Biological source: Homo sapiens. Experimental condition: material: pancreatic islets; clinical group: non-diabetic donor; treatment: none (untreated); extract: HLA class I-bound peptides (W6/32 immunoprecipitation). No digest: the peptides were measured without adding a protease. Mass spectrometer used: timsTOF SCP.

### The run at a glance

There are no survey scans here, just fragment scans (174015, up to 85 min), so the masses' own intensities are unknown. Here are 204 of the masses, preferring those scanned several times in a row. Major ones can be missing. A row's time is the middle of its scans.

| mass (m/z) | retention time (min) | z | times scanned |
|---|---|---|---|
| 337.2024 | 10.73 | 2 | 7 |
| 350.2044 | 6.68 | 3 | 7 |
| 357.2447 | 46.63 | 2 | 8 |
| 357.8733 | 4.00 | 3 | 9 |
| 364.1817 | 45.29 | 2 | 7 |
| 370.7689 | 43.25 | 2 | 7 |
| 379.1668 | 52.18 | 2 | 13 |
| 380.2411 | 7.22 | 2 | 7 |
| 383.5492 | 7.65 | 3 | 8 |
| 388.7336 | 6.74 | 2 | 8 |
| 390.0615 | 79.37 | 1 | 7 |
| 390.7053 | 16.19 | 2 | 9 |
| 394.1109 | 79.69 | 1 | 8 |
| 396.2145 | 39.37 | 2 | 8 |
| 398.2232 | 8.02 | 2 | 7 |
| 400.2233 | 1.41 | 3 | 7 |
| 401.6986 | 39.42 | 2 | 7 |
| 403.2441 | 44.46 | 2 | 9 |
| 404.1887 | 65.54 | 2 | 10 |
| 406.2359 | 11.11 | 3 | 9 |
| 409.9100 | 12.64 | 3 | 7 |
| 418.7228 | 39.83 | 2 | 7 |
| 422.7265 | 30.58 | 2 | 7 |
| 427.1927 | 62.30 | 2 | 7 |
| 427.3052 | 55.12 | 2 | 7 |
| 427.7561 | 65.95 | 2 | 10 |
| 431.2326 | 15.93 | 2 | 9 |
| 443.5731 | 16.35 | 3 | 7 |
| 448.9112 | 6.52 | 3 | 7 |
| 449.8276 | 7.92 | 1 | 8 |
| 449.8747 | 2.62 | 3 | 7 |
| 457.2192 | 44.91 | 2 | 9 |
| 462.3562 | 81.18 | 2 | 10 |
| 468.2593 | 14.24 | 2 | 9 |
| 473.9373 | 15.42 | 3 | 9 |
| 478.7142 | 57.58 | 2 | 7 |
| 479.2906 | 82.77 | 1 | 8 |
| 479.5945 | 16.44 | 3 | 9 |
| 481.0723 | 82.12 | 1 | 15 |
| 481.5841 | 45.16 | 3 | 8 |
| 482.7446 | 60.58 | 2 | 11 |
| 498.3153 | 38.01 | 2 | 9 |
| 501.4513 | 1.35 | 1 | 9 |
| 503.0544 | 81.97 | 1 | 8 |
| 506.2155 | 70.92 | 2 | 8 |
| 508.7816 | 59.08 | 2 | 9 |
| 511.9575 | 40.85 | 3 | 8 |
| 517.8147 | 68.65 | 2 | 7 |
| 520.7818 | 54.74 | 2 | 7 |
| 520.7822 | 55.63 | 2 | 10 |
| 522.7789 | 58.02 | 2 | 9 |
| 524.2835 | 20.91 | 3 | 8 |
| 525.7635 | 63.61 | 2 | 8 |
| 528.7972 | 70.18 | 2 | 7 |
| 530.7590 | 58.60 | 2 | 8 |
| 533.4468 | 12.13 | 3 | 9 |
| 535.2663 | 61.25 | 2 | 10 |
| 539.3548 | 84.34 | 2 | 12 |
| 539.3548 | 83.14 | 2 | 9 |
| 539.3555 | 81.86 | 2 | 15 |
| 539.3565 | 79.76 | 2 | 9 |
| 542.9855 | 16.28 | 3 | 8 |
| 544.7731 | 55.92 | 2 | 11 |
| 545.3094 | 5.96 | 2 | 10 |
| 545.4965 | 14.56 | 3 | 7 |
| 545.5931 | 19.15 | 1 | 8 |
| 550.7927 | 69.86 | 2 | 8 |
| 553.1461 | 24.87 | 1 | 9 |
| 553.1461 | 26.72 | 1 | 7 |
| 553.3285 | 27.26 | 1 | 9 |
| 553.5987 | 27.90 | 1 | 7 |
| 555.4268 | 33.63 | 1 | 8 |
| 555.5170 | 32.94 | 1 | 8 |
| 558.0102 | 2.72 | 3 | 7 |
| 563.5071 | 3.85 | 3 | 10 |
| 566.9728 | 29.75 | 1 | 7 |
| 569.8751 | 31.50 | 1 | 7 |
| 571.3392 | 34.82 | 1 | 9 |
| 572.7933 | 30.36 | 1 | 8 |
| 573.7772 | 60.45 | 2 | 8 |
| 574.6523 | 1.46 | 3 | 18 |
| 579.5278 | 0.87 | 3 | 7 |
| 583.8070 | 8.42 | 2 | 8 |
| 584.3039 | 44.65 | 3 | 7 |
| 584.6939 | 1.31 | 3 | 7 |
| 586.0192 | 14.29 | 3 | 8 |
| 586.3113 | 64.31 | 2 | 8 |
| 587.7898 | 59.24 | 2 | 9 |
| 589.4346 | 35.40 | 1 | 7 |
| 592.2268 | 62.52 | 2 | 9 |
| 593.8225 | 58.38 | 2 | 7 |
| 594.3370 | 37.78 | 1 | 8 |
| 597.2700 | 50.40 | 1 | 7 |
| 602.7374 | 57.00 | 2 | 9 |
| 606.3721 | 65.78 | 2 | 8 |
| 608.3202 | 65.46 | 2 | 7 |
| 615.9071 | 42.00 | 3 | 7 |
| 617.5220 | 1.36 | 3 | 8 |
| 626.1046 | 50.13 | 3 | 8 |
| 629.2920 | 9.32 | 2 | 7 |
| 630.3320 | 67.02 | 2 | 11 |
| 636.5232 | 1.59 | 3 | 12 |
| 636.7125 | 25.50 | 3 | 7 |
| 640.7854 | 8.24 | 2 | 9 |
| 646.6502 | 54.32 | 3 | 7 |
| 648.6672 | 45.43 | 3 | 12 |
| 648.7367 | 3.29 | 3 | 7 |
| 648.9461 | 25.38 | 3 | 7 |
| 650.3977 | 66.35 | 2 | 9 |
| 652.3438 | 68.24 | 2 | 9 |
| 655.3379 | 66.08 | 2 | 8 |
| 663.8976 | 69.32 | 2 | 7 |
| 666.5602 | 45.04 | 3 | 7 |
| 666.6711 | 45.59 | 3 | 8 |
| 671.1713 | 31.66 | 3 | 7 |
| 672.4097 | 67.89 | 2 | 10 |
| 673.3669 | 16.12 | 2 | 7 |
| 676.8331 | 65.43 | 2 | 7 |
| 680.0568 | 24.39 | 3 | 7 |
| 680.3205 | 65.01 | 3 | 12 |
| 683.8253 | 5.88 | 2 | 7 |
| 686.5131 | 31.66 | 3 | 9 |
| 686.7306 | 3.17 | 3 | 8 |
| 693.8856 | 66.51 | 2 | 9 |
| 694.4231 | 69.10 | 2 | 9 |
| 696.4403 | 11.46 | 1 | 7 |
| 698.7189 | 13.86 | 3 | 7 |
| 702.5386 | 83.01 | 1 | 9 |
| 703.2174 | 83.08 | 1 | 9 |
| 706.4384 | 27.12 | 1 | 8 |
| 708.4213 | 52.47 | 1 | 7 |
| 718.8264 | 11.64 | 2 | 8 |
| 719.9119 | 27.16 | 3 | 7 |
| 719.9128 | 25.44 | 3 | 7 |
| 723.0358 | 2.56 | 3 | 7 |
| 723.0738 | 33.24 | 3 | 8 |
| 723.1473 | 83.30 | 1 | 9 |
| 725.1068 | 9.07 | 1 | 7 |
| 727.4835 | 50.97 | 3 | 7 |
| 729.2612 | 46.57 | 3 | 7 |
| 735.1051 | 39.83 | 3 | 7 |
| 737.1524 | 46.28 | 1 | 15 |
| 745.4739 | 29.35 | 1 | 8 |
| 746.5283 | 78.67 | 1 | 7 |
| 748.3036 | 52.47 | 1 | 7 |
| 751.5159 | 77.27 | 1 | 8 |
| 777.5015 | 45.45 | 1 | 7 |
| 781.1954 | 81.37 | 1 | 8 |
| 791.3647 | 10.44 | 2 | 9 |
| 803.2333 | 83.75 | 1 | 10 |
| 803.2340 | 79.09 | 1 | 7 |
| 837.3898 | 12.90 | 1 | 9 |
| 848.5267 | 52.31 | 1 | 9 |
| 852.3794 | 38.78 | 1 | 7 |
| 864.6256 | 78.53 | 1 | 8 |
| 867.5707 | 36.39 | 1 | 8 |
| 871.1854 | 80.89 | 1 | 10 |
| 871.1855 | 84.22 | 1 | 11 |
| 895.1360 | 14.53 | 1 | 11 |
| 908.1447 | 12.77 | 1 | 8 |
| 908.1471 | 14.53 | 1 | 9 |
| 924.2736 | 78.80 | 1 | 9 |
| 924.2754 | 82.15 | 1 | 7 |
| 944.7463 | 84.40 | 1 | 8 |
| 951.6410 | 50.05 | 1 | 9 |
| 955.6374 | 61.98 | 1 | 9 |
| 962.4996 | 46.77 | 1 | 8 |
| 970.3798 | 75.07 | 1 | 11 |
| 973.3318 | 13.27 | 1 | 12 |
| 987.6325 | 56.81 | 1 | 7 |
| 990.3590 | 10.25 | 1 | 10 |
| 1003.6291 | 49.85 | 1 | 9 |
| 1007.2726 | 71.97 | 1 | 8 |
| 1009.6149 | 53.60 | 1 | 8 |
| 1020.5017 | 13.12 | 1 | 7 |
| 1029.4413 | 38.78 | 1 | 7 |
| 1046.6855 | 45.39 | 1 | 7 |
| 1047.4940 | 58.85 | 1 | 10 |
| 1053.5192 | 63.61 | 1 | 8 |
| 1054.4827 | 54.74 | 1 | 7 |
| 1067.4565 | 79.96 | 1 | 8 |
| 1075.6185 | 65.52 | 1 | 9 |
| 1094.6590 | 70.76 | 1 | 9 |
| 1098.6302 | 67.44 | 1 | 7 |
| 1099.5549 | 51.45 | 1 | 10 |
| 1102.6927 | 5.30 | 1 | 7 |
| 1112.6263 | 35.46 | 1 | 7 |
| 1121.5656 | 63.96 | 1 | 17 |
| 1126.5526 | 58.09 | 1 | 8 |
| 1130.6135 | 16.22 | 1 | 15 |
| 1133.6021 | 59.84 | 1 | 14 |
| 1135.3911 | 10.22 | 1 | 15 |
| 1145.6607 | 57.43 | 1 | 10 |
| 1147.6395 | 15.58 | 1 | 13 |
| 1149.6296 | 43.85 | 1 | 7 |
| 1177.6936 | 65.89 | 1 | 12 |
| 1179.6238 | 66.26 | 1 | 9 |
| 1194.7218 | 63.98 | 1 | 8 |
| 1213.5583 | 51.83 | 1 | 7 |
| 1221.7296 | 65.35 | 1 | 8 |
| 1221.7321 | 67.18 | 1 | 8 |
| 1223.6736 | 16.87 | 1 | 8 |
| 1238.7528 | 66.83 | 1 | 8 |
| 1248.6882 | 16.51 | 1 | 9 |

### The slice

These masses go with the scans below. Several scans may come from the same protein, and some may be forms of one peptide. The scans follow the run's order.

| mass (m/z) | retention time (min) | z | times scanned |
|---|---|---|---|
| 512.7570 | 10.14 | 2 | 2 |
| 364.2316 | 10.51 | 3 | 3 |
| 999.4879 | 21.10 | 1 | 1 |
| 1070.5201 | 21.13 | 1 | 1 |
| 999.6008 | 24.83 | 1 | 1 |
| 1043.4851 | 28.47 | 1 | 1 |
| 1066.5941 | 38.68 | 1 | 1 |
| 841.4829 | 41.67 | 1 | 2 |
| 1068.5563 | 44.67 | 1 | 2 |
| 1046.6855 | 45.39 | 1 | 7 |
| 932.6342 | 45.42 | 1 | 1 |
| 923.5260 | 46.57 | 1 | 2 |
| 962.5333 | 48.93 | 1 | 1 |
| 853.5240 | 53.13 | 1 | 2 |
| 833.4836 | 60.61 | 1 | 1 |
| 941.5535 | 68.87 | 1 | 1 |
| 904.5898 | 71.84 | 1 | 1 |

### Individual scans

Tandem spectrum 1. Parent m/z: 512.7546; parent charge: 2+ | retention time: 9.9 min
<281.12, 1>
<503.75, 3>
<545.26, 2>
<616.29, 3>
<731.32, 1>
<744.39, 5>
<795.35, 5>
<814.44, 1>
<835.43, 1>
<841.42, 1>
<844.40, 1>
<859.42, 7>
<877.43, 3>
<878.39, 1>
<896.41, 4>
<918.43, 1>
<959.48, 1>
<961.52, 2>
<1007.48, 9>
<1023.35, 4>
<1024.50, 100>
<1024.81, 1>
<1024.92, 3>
What each peak is: 281.12 is y2 +DF | 795.35 is y7 | 896.41 is y8 +T | 545.26 is b5 | 616.29 is b6 +A | 744.39 is b7 +K | 859.42 is b8 +D | 878.39 is y8-18 | 841.42 is b8-18 | 503.75 is parent-18^2+ | 1024.50 is parent
Proposed sequence: KTAEDAKDF
Estimated confidence: 0.99
Protein: Prefoldin subunit 5 (PFDN5, Q99471)

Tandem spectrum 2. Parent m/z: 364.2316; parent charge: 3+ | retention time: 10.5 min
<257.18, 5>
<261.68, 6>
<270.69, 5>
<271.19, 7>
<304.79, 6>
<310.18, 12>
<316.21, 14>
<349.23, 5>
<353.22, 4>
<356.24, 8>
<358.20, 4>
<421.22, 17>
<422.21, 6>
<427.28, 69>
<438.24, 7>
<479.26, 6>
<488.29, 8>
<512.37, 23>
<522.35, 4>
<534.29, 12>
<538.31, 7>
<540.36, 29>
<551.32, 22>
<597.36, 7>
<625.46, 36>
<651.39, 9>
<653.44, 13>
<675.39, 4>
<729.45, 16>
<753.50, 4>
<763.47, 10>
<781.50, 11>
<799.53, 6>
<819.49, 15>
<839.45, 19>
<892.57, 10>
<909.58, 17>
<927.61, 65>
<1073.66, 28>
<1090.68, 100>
What each peak is: 310.18 is y2 +KY | 438.24 is y3 +Q | 551.32 is y4 +L | 427.28 is b4 | 540.36 is b5 +L | 270.69 is b5^2+ | 653.44 is b6 +L | 781.50 is b7 +Q | 909.58 is b8 +K | 421.22 is y3-17 | 534.29 is y4-17 | 522.35 is b5-18 | 261.68 is b5-18^2+ | 892.57 is b8-17 | 271.19 is a3 | 512.37 is a5 | 625.46 is a6 | 753.50 is a7 | 1090.68 is parent | 356.24 is internal-RAK | 422.21 is y3-17 iso1
Proposed sequence: ARAKLLQKY
Estimated confidence: 0.95
Protein: Eukaryotic translation initiation factor 4 gamma 1 (EIF4G1, Q04637)

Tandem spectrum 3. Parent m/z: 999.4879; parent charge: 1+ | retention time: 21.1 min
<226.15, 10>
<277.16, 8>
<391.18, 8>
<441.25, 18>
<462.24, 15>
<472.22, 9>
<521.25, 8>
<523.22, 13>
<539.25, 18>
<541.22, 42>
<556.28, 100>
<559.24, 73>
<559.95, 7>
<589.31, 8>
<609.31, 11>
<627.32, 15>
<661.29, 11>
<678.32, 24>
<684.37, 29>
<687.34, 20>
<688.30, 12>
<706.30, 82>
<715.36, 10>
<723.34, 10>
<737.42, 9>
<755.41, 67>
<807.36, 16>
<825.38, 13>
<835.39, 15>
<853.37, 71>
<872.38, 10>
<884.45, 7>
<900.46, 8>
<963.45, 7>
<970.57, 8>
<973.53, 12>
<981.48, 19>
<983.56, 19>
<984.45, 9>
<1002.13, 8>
What each peak is: 441.25 is y3 +FFK | 556.28 is y4 +D | 684.37 is y5 +K | 755.41 is y6 +A | 559.24 is b5 | 706.30 is b6 +F | 853.37 is b7 +F | 539.25 is y4-17 | 541.22 is b5-18 | 688.30 is b6-18 | 678.32 is a6 | 825.38 is a7 | 981.48 is parent-18 | 462.24 is internal-AKDF
Proposed sequence: EDAKDFFK
Estimated confidence: 0.99
Protein: Prefoldin subunit 5 (PFDN5, Q99471)

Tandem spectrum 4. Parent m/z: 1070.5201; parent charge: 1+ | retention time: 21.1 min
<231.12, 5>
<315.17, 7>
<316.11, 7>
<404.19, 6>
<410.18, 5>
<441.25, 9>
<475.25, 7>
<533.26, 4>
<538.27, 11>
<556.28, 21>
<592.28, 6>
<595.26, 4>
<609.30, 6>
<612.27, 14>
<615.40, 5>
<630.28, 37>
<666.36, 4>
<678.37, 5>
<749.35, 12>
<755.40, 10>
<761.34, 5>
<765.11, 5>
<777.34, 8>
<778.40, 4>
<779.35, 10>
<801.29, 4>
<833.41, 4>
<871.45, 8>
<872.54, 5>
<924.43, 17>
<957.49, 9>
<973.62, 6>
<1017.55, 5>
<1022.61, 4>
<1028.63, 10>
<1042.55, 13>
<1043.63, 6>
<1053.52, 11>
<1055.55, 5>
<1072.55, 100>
Relative to scan 3, the neutral mass is about 71.03 Da heavier. Recurring here: scan 3's y3, y4 and y6. Shifted by that mass: scan 3's b5 to 630.28 (b6 here), b6 to 777.34 (b7 here).
What each peak is: 441.25 is y3 +FFK | 556.28 is y4 +D | 755.40 is y6 +AK | 316.11 is b3 +AED | 630.28 is b6 +AKD | 777.34 is b7 +F | 924.43 is b8 +F | 538.27 is y4-18 | 666.36 is y5-18 | 612.27 is b6-18 | 749.35 is a7 | 315.17 is internal-DAK | 410.18 is internal-DFF
Proposed sequence: AEDAKDFFK
Estimated confidence: 0.99
Protein: Prefoldin subunit 5 (PFDN5, Q99471)

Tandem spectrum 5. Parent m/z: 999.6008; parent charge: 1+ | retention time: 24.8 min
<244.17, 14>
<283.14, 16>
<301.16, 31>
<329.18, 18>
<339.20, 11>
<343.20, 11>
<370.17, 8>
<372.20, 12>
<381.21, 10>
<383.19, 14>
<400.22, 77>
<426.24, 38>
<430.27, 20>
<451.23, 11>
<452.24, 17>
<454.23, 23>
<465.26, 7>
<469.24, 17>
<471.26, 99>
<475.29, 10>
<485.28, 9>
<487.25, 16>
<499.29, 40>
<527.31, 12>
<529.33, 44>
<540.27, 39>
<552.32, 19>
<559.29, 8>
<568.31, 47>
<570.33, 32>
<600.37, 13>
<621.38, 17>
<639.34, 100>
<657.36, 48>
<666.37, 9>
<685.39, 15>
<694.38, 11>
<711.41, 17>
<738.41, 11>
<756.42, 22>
What each peak is: 244.17 is y2 +PK | 430.27 is y4 +SV | 529.33 is y5 +V | 600.37 is y6 +A | 400.22 is b4 | 471.26 is b5 +A | 570.33 is b6 +V | 657.36 is b7 +S | 756.42 is b8 +V | 454.23 is b5-17 | 552.32 is b6-18 | 639.34 is b7-18 | 329.18 is internal-TQV
Proposed sequence: ATQVAVSVPK
Estimated confidence: 0.99
Protein: Eukaryotic translation initiation factor 4 gamma 1 (EIF4G1, Q04637)

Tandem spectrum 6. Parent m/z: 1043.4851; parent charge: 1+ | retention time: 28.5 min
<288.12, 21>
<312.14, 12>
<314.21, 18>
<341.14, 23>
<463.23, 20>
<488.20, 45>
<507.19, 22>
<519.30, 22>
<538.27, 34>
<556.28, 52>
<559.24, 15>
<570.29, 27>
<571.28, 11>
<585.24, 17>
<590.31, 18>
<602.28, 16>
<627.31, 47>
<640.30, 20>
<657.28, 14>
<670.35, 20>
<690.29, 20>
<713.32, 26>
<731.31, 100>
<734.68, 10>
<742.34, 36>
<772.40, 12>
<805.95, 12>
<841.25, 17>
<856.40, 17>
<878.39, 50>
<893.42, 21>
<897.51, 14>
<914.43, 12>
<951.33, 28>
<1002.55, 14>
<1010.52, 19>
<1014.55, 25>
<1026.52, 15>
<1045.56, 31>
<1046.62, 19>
What each peak is: 556.28 is y4 | 627.31 is y5 +A | 742.34 is y6 +D | 488.20 is b5 | 731.31 is b7 +KD | 878.39 is b8 +F | 538.27 is y4-18 | 713.32 is b7-18
Proposed sequence: TAEDAKDFF
Estimated confidence: 0.98
Protein: Prefoldin subunit 5 (PFDN5, Q99471)

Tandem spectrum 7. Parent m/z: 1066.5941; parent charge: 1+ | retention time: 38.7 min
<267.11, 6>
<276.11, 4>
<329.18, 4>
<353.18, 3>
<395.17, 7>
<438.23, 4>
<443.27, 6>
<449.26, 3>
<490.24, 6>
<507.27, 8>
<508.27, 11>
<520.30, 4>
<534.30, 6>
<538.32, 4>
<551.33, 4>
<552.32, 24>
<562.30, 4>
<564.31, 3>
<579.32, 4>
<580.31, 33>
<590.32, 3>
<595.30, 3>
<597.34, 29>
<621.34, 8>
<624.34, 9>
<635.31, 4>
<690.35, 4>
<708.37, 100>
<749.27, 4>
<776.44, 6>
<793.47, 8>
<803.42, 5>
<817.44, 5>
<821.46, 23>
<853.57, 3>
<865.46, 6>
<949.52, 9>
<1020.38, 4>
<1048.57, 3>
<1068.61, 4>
What each peak is: 624.34 is y5 | 443.27 is b4 | 580.31 is b5 +H | 708.37 is b6 +Q | 821.46 is b7 +I | 949.52 is b8 +Q | 562.30 is b5-18 | 690.35 is b6-18 | 803.42 is b7-18 | 552.32 is a5 | 793.47 is a7 | 1048.57 is parent-18 | 267.11 is internal-EH | 395.17 is internal-EHQ | 507.27 is internal-HQIQ
Proposed sequence: SILEHQIQV
Estimated confidence: 0.99
Protein: DNA replication licensing factor MCM4 (MCM4, P33991)

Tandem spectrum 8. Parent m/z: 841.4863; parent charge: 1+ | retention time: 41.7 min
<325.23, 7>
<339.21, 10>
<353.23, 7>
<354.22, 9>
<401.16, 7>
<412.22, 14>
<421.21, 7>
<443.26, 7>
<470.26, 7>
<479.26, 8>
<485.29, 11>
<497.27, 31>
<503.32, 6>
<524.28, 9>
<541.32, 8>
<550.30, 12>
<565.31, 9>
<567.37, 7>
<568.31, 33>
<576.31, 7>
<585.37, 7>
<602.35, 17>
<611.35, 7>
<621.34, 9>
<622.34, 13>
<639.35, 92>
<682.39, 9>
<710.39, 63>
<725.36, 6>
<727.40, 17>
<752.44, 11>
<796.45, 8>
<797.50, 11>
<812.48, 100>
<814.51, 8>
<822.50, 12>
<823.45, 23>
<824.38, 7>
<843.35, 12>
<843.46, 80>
What each peak is: 602.35 is y7 | 353.23 is b4 | 497.27 is b6 +GS | 568.31 is b7 +A | 639.35 is b8 +A | 710.39 is b9 +A | 752.44 is y9-18 | 479.26 is b6-18 | 550.30 is b7-18 | 621.34 is b8-18 | 325.23 is a4 | 611.35 is a8 | 682.39 is a9 | 339.21 is internal-PALG
Proposed sequence: APALGSAAAL
Estimated confidence: 0.95
Protein: von Willebrand factor A domain-containing protein 1 (VWA1, Q6PCB0)

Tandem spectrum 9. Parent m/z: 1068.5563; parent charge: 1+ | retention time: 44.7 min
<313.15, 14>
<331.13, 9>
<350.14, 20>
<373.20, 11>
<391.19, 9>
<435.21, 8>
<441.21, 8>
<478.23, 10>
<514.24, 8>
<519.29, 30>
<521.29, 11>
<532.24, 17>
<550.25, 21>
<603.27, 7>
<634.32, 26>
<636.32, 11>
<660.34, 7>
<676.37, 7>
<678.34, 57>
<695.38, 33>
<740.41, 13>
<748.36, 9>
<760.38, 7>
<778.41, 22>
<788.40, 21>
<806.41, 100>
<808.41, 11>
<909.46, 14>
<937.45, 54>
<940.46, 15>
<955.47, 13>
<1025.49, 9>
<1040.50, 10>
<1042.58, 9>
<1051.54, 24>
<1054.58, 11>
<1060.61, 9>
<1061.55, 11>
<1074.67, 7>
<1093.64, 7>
What each peak is: 391.19 is y3 +QMI | 519.29 is y4 +K | 634.32 is y5 +D | 435.21 is b4 | 550.25 is b5 +D | 678.34 is b6 +K | 806.41 is b7 +Q | 937.45 is b8 +M | 532.24 is b5-18 | 660.34 is b6-18 | 788.40 is b7-18 | 778.41 is a7 | 909.46 is a8 | 1051.54 is parent-17 | 478.23 is internal-FSDK
Proposed sequence: SLFSDKQMI
Estimated confidence: 0.99
Protein: DNA replication licensing factor MCM4 (MCM4, P33991)

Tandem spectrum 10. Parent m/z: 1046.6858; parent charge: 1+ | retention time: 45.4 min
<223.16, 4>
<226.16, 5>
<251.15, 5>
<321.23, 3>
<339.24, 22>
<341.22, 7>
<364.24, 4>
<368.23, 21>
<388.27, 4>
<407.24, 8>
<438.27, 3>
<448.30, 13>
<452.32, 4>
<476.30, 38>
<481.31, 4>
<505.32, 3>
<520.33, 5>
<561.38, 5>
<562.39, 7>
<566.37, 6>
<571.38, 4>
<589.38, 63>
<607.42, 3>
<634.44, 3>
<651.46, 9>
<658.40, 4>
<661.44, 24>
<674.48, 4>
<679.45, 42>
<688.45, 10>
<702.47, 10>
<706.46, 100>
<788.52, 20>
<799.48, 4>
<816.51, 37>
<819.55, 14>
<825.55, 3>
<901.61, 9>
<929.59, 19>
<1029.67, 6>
What each peak is: 368.23 is y3 +HIV | 481.31 is y4 +L | 706.46 is y6 +PK | 819.55 is y7 +L | 341.22 is b3 +NLL | 438.27 is b4 +P | 566.37 is b5 +K | 679.45 is b6 +L | 816.51 is b7 +H | 929.59 is b8 +I | 661.44 is b6-18 | 799.48 is b7-17 | 651.46 is a6 | 788.52 is a7 | 901.61 is a8 | 223.16 is internal-LH-28 | 226.16 is internal-PK | 251.15 is internal-LH | 339.24 is internal-LPK | 452.32 is internal-LLPK | 476.30 is internal-PKLH | 589.38 is internal-PKLHI
Proposed sequence: NLLPKLHIV
Estimated confidence: 0.99
Protein: Chloride intracellular channel protein 4 (CLIC4, Q9Y696) (or a close relative)

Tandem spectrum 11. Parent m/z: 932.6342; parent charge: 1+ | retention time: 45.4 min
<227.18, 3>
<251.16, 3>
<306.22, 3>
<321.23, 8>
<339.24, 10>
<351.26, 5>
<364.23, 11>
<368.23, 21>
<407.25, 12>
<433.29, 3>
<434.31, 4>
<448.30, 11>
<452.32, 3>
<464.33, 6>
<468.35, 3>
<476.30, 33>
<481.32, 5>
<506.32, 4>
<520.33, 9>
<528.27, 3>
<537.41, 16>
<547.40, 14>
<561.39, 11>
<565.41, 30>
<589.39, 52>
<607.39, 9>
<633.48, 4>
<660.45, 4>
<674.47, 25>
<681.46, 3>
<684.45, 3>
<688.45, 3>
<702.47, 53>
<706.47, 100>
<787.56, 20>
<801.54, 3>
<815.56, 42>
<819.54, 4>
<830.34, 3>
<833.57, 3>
Compared with scan 10, the neutral mass is about 114.05 Da lighter. Shared peaks include that scan's y3, y4, y6 and y7. Moved by the same mass: that scan's b5 to 452.32 (b4 here), b6 to 565.41 (b5 here), b7 to 702.47 (b6 here), b8 to 815.56 (b7 here).
What each peak is: 368.23 is y3 +HIV | 481.32 is y4 +L | 706.47 is y6 +PK | 819.54 is y7 +L | 227.18 is b2 +LL | 452.32 is b4 +PK | 565.41 is b5 +L | 702.47 is b6 +H | 815.56 is b7 +I | 434.31 is b4-18 | 547.40 is b5-18 | 684.45 is b6-18 | 537.41 is a5 | 674.47 is a6 | 787.56 is a7 | 339.24 is internal-LPK | 364.23 is internal-LHI | 476.30 is internal-PKLH | 589.39 is internal-PKLHI
Proposed sequence: LLPKLHIV
Estimated confidence: 0.99
Protein: Chloride intracellular channel protein 4 (CLIC4, Q9Y696) (or a close relative)

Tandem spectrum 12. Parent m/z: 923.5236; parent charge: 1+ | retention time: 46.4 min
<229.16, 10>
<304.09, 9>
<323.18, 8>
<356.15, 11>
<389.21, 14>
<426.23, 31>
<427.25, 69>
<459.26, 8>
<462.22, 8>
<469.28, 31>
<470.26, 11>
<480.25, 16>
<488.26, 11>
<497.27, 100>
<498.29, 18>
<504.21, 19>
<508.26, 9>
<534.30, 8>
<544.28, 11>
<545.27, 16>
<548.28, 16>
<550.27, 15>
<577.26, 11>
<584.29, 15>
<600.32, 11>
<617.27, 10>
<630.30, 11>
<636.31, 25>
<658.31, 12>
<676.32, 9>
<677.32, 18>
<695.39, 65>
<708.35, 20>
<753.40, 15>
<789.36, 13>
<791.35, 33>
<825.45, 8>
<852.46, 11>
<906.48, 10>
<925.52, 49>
What each peak is: 229.16 is y2 +PL | 427.25 is y4 +PT | 498.29 is y5 +A | 426.23 is b4 | 497.27 is b5 +A | 695.39 is b7 +PT | 480.25 is b5-17 | 469.28 is a5 | 906.48 is parent-17
Proposed sequence: SPLQAPTPL
Estimated confidence: 0.90
Protein: Eukaryotic translation initiation factor 4 gamma 1 (EIF4G1, Q04637)

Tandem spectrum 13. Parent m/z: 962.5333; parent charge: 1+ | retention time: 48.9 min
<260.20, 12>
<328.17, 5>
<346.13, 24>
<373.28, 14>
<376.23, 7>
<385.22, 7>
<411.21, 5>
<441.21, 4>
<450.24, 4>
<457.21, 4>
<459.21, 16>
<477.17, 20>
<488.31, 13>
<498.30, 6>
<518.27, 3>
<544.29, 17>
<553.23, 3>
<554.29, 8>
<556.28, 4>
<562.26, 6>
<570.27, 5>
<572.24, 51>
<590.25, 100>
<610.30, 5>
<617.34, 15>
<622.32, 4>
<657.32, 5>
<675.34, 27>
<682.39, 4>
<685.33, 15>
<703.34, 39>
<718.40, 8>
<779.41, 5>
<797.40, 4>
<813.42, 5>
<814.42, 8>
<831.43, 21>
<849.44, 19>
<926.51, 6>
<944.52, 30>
What each peak is: 260.20 is y2 +KL | 373.28 is y3 +I | 488.31 is y4 +D | 718.40 is y6 +TE | 849.44 is y7 +M | 590.25 is b5 | 703.34 is b6 +I | 831.43 is b7 +K | 457.21 is b4-18 | 572.24 is b5-18 | 685.33 is b6-18 | 813.42 is b7-18 | 562.26 is a5 | 675.34 is a6 | 944.52 is parent-18 | 346.13 is internal-TED | 459.21 is internal-TEDI | 477.17 is internal-MTED
Proposed sequence: LMTEDIKL
Estimated confidence: 0.99
Protein: Eukaryotic translation initiation factor 4 gamma 1 (EIF4G1, Q04637)

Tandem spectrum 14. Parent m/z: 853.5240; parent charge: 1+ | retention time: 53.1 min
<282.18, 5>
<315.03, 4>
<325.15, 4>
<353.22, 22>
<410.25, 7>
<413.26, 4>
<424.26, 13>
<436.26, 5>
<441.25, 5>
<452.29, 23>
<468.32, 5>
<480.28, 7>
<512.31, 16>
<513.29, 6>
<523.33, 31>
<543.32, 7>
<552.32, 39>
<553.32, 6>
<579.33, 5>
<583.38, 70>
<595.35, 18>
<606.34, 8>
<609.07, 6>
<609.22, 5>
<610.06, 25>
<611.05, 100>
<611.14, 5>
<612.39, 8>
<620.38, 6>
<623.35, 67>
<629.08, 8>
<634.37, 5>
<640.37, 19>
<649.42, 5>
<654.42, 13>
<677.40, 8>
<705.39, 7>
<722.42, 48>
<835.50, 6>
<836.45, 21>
What each peak is: 583.38 is y6 | 654.42 is y7 +A | 552.32 is b6 | 623.35 is b7 +A | 722.42 is b8 +V | 606.34 is b7-17 | 705.39 is b8-17 | 595.35 is a7 | 835.50 is parent-18 | 282.18 is internal-API | 353.22 is internal-APIA | 410.25 is internal-QAPI | 452.29 is internal-PIAAV | 553.32 is b6 iso1
Proposed sequence: AQAPIAAVL
Estimated confidence: 0.99
Protein: TBC1 domain family member 10A (TBC1D10A, Q9BXI6)

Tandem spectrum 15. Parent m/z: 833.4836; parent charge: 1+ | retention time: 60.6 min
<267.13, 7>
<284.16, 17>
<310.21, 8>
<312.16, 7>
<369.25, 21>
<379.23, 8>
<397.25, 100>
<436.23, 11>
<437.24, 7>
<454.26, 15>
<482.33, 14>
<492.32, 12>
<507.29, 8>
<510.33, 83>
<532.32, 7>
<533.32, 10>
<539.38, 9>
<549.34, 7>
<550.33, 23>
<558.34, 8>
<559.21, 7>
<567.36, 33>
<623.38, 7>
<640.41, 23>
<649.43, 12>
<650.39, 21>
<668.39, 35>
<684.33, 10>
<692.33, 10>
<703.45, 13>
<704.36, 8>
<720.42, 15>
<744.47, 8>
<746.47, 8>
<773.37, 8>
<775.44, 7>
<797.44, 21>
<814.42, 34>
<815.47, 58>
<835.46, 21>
What each peak is: 267.13 is y2 +TF | 437.24 is y4 +LG | 550.33 is y5 +L | 746.47 is y7 +PV | 284.16 is b3 +SPV | 397.25 is b4 +L | 510.33 is b5 +L | 567.36 is b6 +G | 668.39 is b7 +T | 532.32 is y5-18 | 379.23 is b4-18 | 492.32 is b5-18 | 549.34 is b6-18 | 650.39 is b7-18 | 369.25 is a4 | 482.33 is a5 | 640.41 is a7 | 815.47 is parent-18 | 310.21 is internal-PVL
Proposed sequence: SPVLLGTF
Estimated confidence: 0.99
Protein: Man(5)GlcNAc(2)-PP-dolichol translocation protein RFT1 (RFT1, Q96AA3)

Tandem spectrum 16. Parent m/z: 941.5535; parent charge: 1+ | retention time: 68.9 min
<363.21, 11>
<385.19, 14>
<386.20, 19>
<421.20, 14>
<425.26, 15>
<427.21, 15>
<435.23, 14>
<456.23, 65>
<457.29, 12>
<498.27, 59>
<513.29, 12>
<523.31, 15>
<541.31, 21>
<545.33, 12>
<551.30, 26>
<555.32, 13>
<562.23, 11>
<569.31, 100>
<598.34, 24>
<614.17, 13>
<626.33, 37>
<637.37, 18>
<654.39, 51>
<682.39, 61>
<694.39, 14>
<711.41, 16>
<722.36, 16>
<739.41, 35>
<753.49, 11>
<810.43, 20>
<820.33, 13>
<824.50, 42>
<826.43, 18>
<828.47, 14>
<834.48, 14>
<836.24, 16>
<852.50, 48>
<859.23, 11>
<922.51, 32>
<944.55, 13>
What each peak is: 545.33 is y6 | 828.47 is y8 +PW | 498.27 is b4 | 569.31 is b5 +A | 682.39 is b6 +L | 739.41 is b7 +G | 852.50 is b8 +L | 551.30 is b5-18 | 834.48 is b8-18 | 541.31 is a5 | 654.39 is a6 | 824.50 is a8 | 385.19 is internal-PWT | 456.23 is internal-PWTA | 626.33 is internal-PWTALG
Proposed sequence: LPWTALGLA
Estimated confidence: 0.98
Protein: von Willebrand factor A domain-containing protein 1 (VWA1, Q6PCB0)

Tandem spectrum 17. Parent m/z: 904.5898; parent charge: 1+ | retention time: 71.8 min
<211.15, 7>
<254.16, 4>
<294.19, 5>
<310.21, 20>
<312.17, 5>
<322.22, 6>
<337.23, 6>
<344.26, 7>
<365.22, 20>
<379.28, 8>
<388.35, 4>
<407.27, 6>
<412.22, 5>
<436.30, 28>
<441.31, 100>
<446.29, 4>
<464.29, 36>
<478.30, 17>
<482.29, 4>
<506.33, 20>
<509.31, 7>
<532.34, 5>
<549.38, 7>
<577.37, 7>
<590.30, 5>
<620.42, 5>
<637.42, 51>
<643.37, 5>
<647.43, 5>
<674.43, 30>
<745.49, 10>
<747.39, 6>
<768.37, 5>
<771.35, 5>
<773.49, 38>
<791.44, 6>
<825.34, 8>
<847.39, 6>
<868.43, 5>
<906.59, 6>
What each peak is: 344.26 is y3 +LVL | 441.31 is y4 +P | 637.42 is y6 +PV | 365.22 is b4 | 464.29 is b5 +V | 674.43 is b7 +PL | 773.49 is b8 +V | 446.29 is b5-18 | 337.23 is a4 | 436.30 is a5 | 294.19 is internal-PVP | 310.21 is internal-LPV | 407.27 is internal-PLPV | 506.33 is internal-PVPLV
Proposed sequence: GPLPVPLVL
Estimated confidence: 0.99
Protein: Actin-related protein 5 (ACTR5, Q9H9F9)

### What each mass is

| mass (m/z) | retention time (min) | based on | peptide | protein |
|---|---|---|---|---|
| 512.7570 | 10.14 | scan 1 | KTAEDAKDF | PFDN5 |
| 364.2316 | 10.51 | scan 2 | ARAKLLQKY | EIF4G1 |
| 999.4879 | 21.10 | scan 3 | EDAKDFFK | PFDN5 |
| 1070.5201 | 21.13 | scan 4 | AEDAKDFFK | PFDN5 |
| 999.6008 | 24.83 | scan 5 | ATQVAVSVPK | EIF4G1 |
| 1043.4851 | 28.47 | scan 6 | TAEDAKDFF | PFDN5 |
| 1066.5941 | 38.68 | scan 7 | SILEHQIQV | MCM4 |
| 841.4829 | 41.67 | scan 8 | APALGSAAAL | VWA1 |
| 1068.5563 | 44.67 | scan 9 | SLFSDKQMI | MCM4 |
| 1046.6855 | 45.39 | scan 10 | NLLPKLHIV | CLIC4 (or a close relative) |
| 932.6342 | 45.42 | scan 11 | LLPKLHIV | CLIC4 (or a close relative) |
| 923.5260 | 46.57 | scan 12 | SPLQAPTPL | EIF4G1 |
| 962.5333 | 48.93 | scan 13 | LMTEDIKL | EIF4G1 |
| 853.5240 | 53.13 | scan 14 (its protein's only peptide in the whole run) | AQAPIAAVL | TBC1D10A (rests on one peptide) |
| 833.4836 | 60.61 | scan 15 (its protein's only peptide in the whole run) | SPVLLGTF | RFT1 (rests on one peptide) |
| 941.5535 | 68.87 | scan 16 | LPWTALGLA | VWA1 |
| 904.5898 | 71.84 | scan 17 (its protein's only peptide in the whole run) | GPLPVPLVL | ACTR5 (rests on one peptide) |

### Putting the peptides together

- Scans 1, 3, 4 and 6: 4 peptides of Prefoldin subunit 5 (PFDN5, Q99471). These scans cover residues 94-104 of its 154 residues.
- Scans 2, 5, 12 and 13: 4 peptides of Eukaryotic translation initiation factor 4 gamma 1 (EIF4G1, Q04637). These scans cover residues 343-351, 504-513, 720-727 and 1506-1514 of its 1599 residues.
- Scans 7 and 9: 2 peptides of DNA replication licensing factor MCM4 (MCM4, P33991). These scans cover residues 252-260 and 344-352 of its 863 residues.
- Scans 8 and 16: 2 peptides of von Willebrand factor A domain-containing protein 1 (VWA1, Q6PCB0). These scans cover residues 2-10 and 353-362 of its 445 residues.
- Scans 10 and 11: 2 peptides of Chloride intracellular channel protein 4 (CLIC4, Q9Y696). These scans cover residues 190-198 of its 253 residues. Each could also come from a close relative.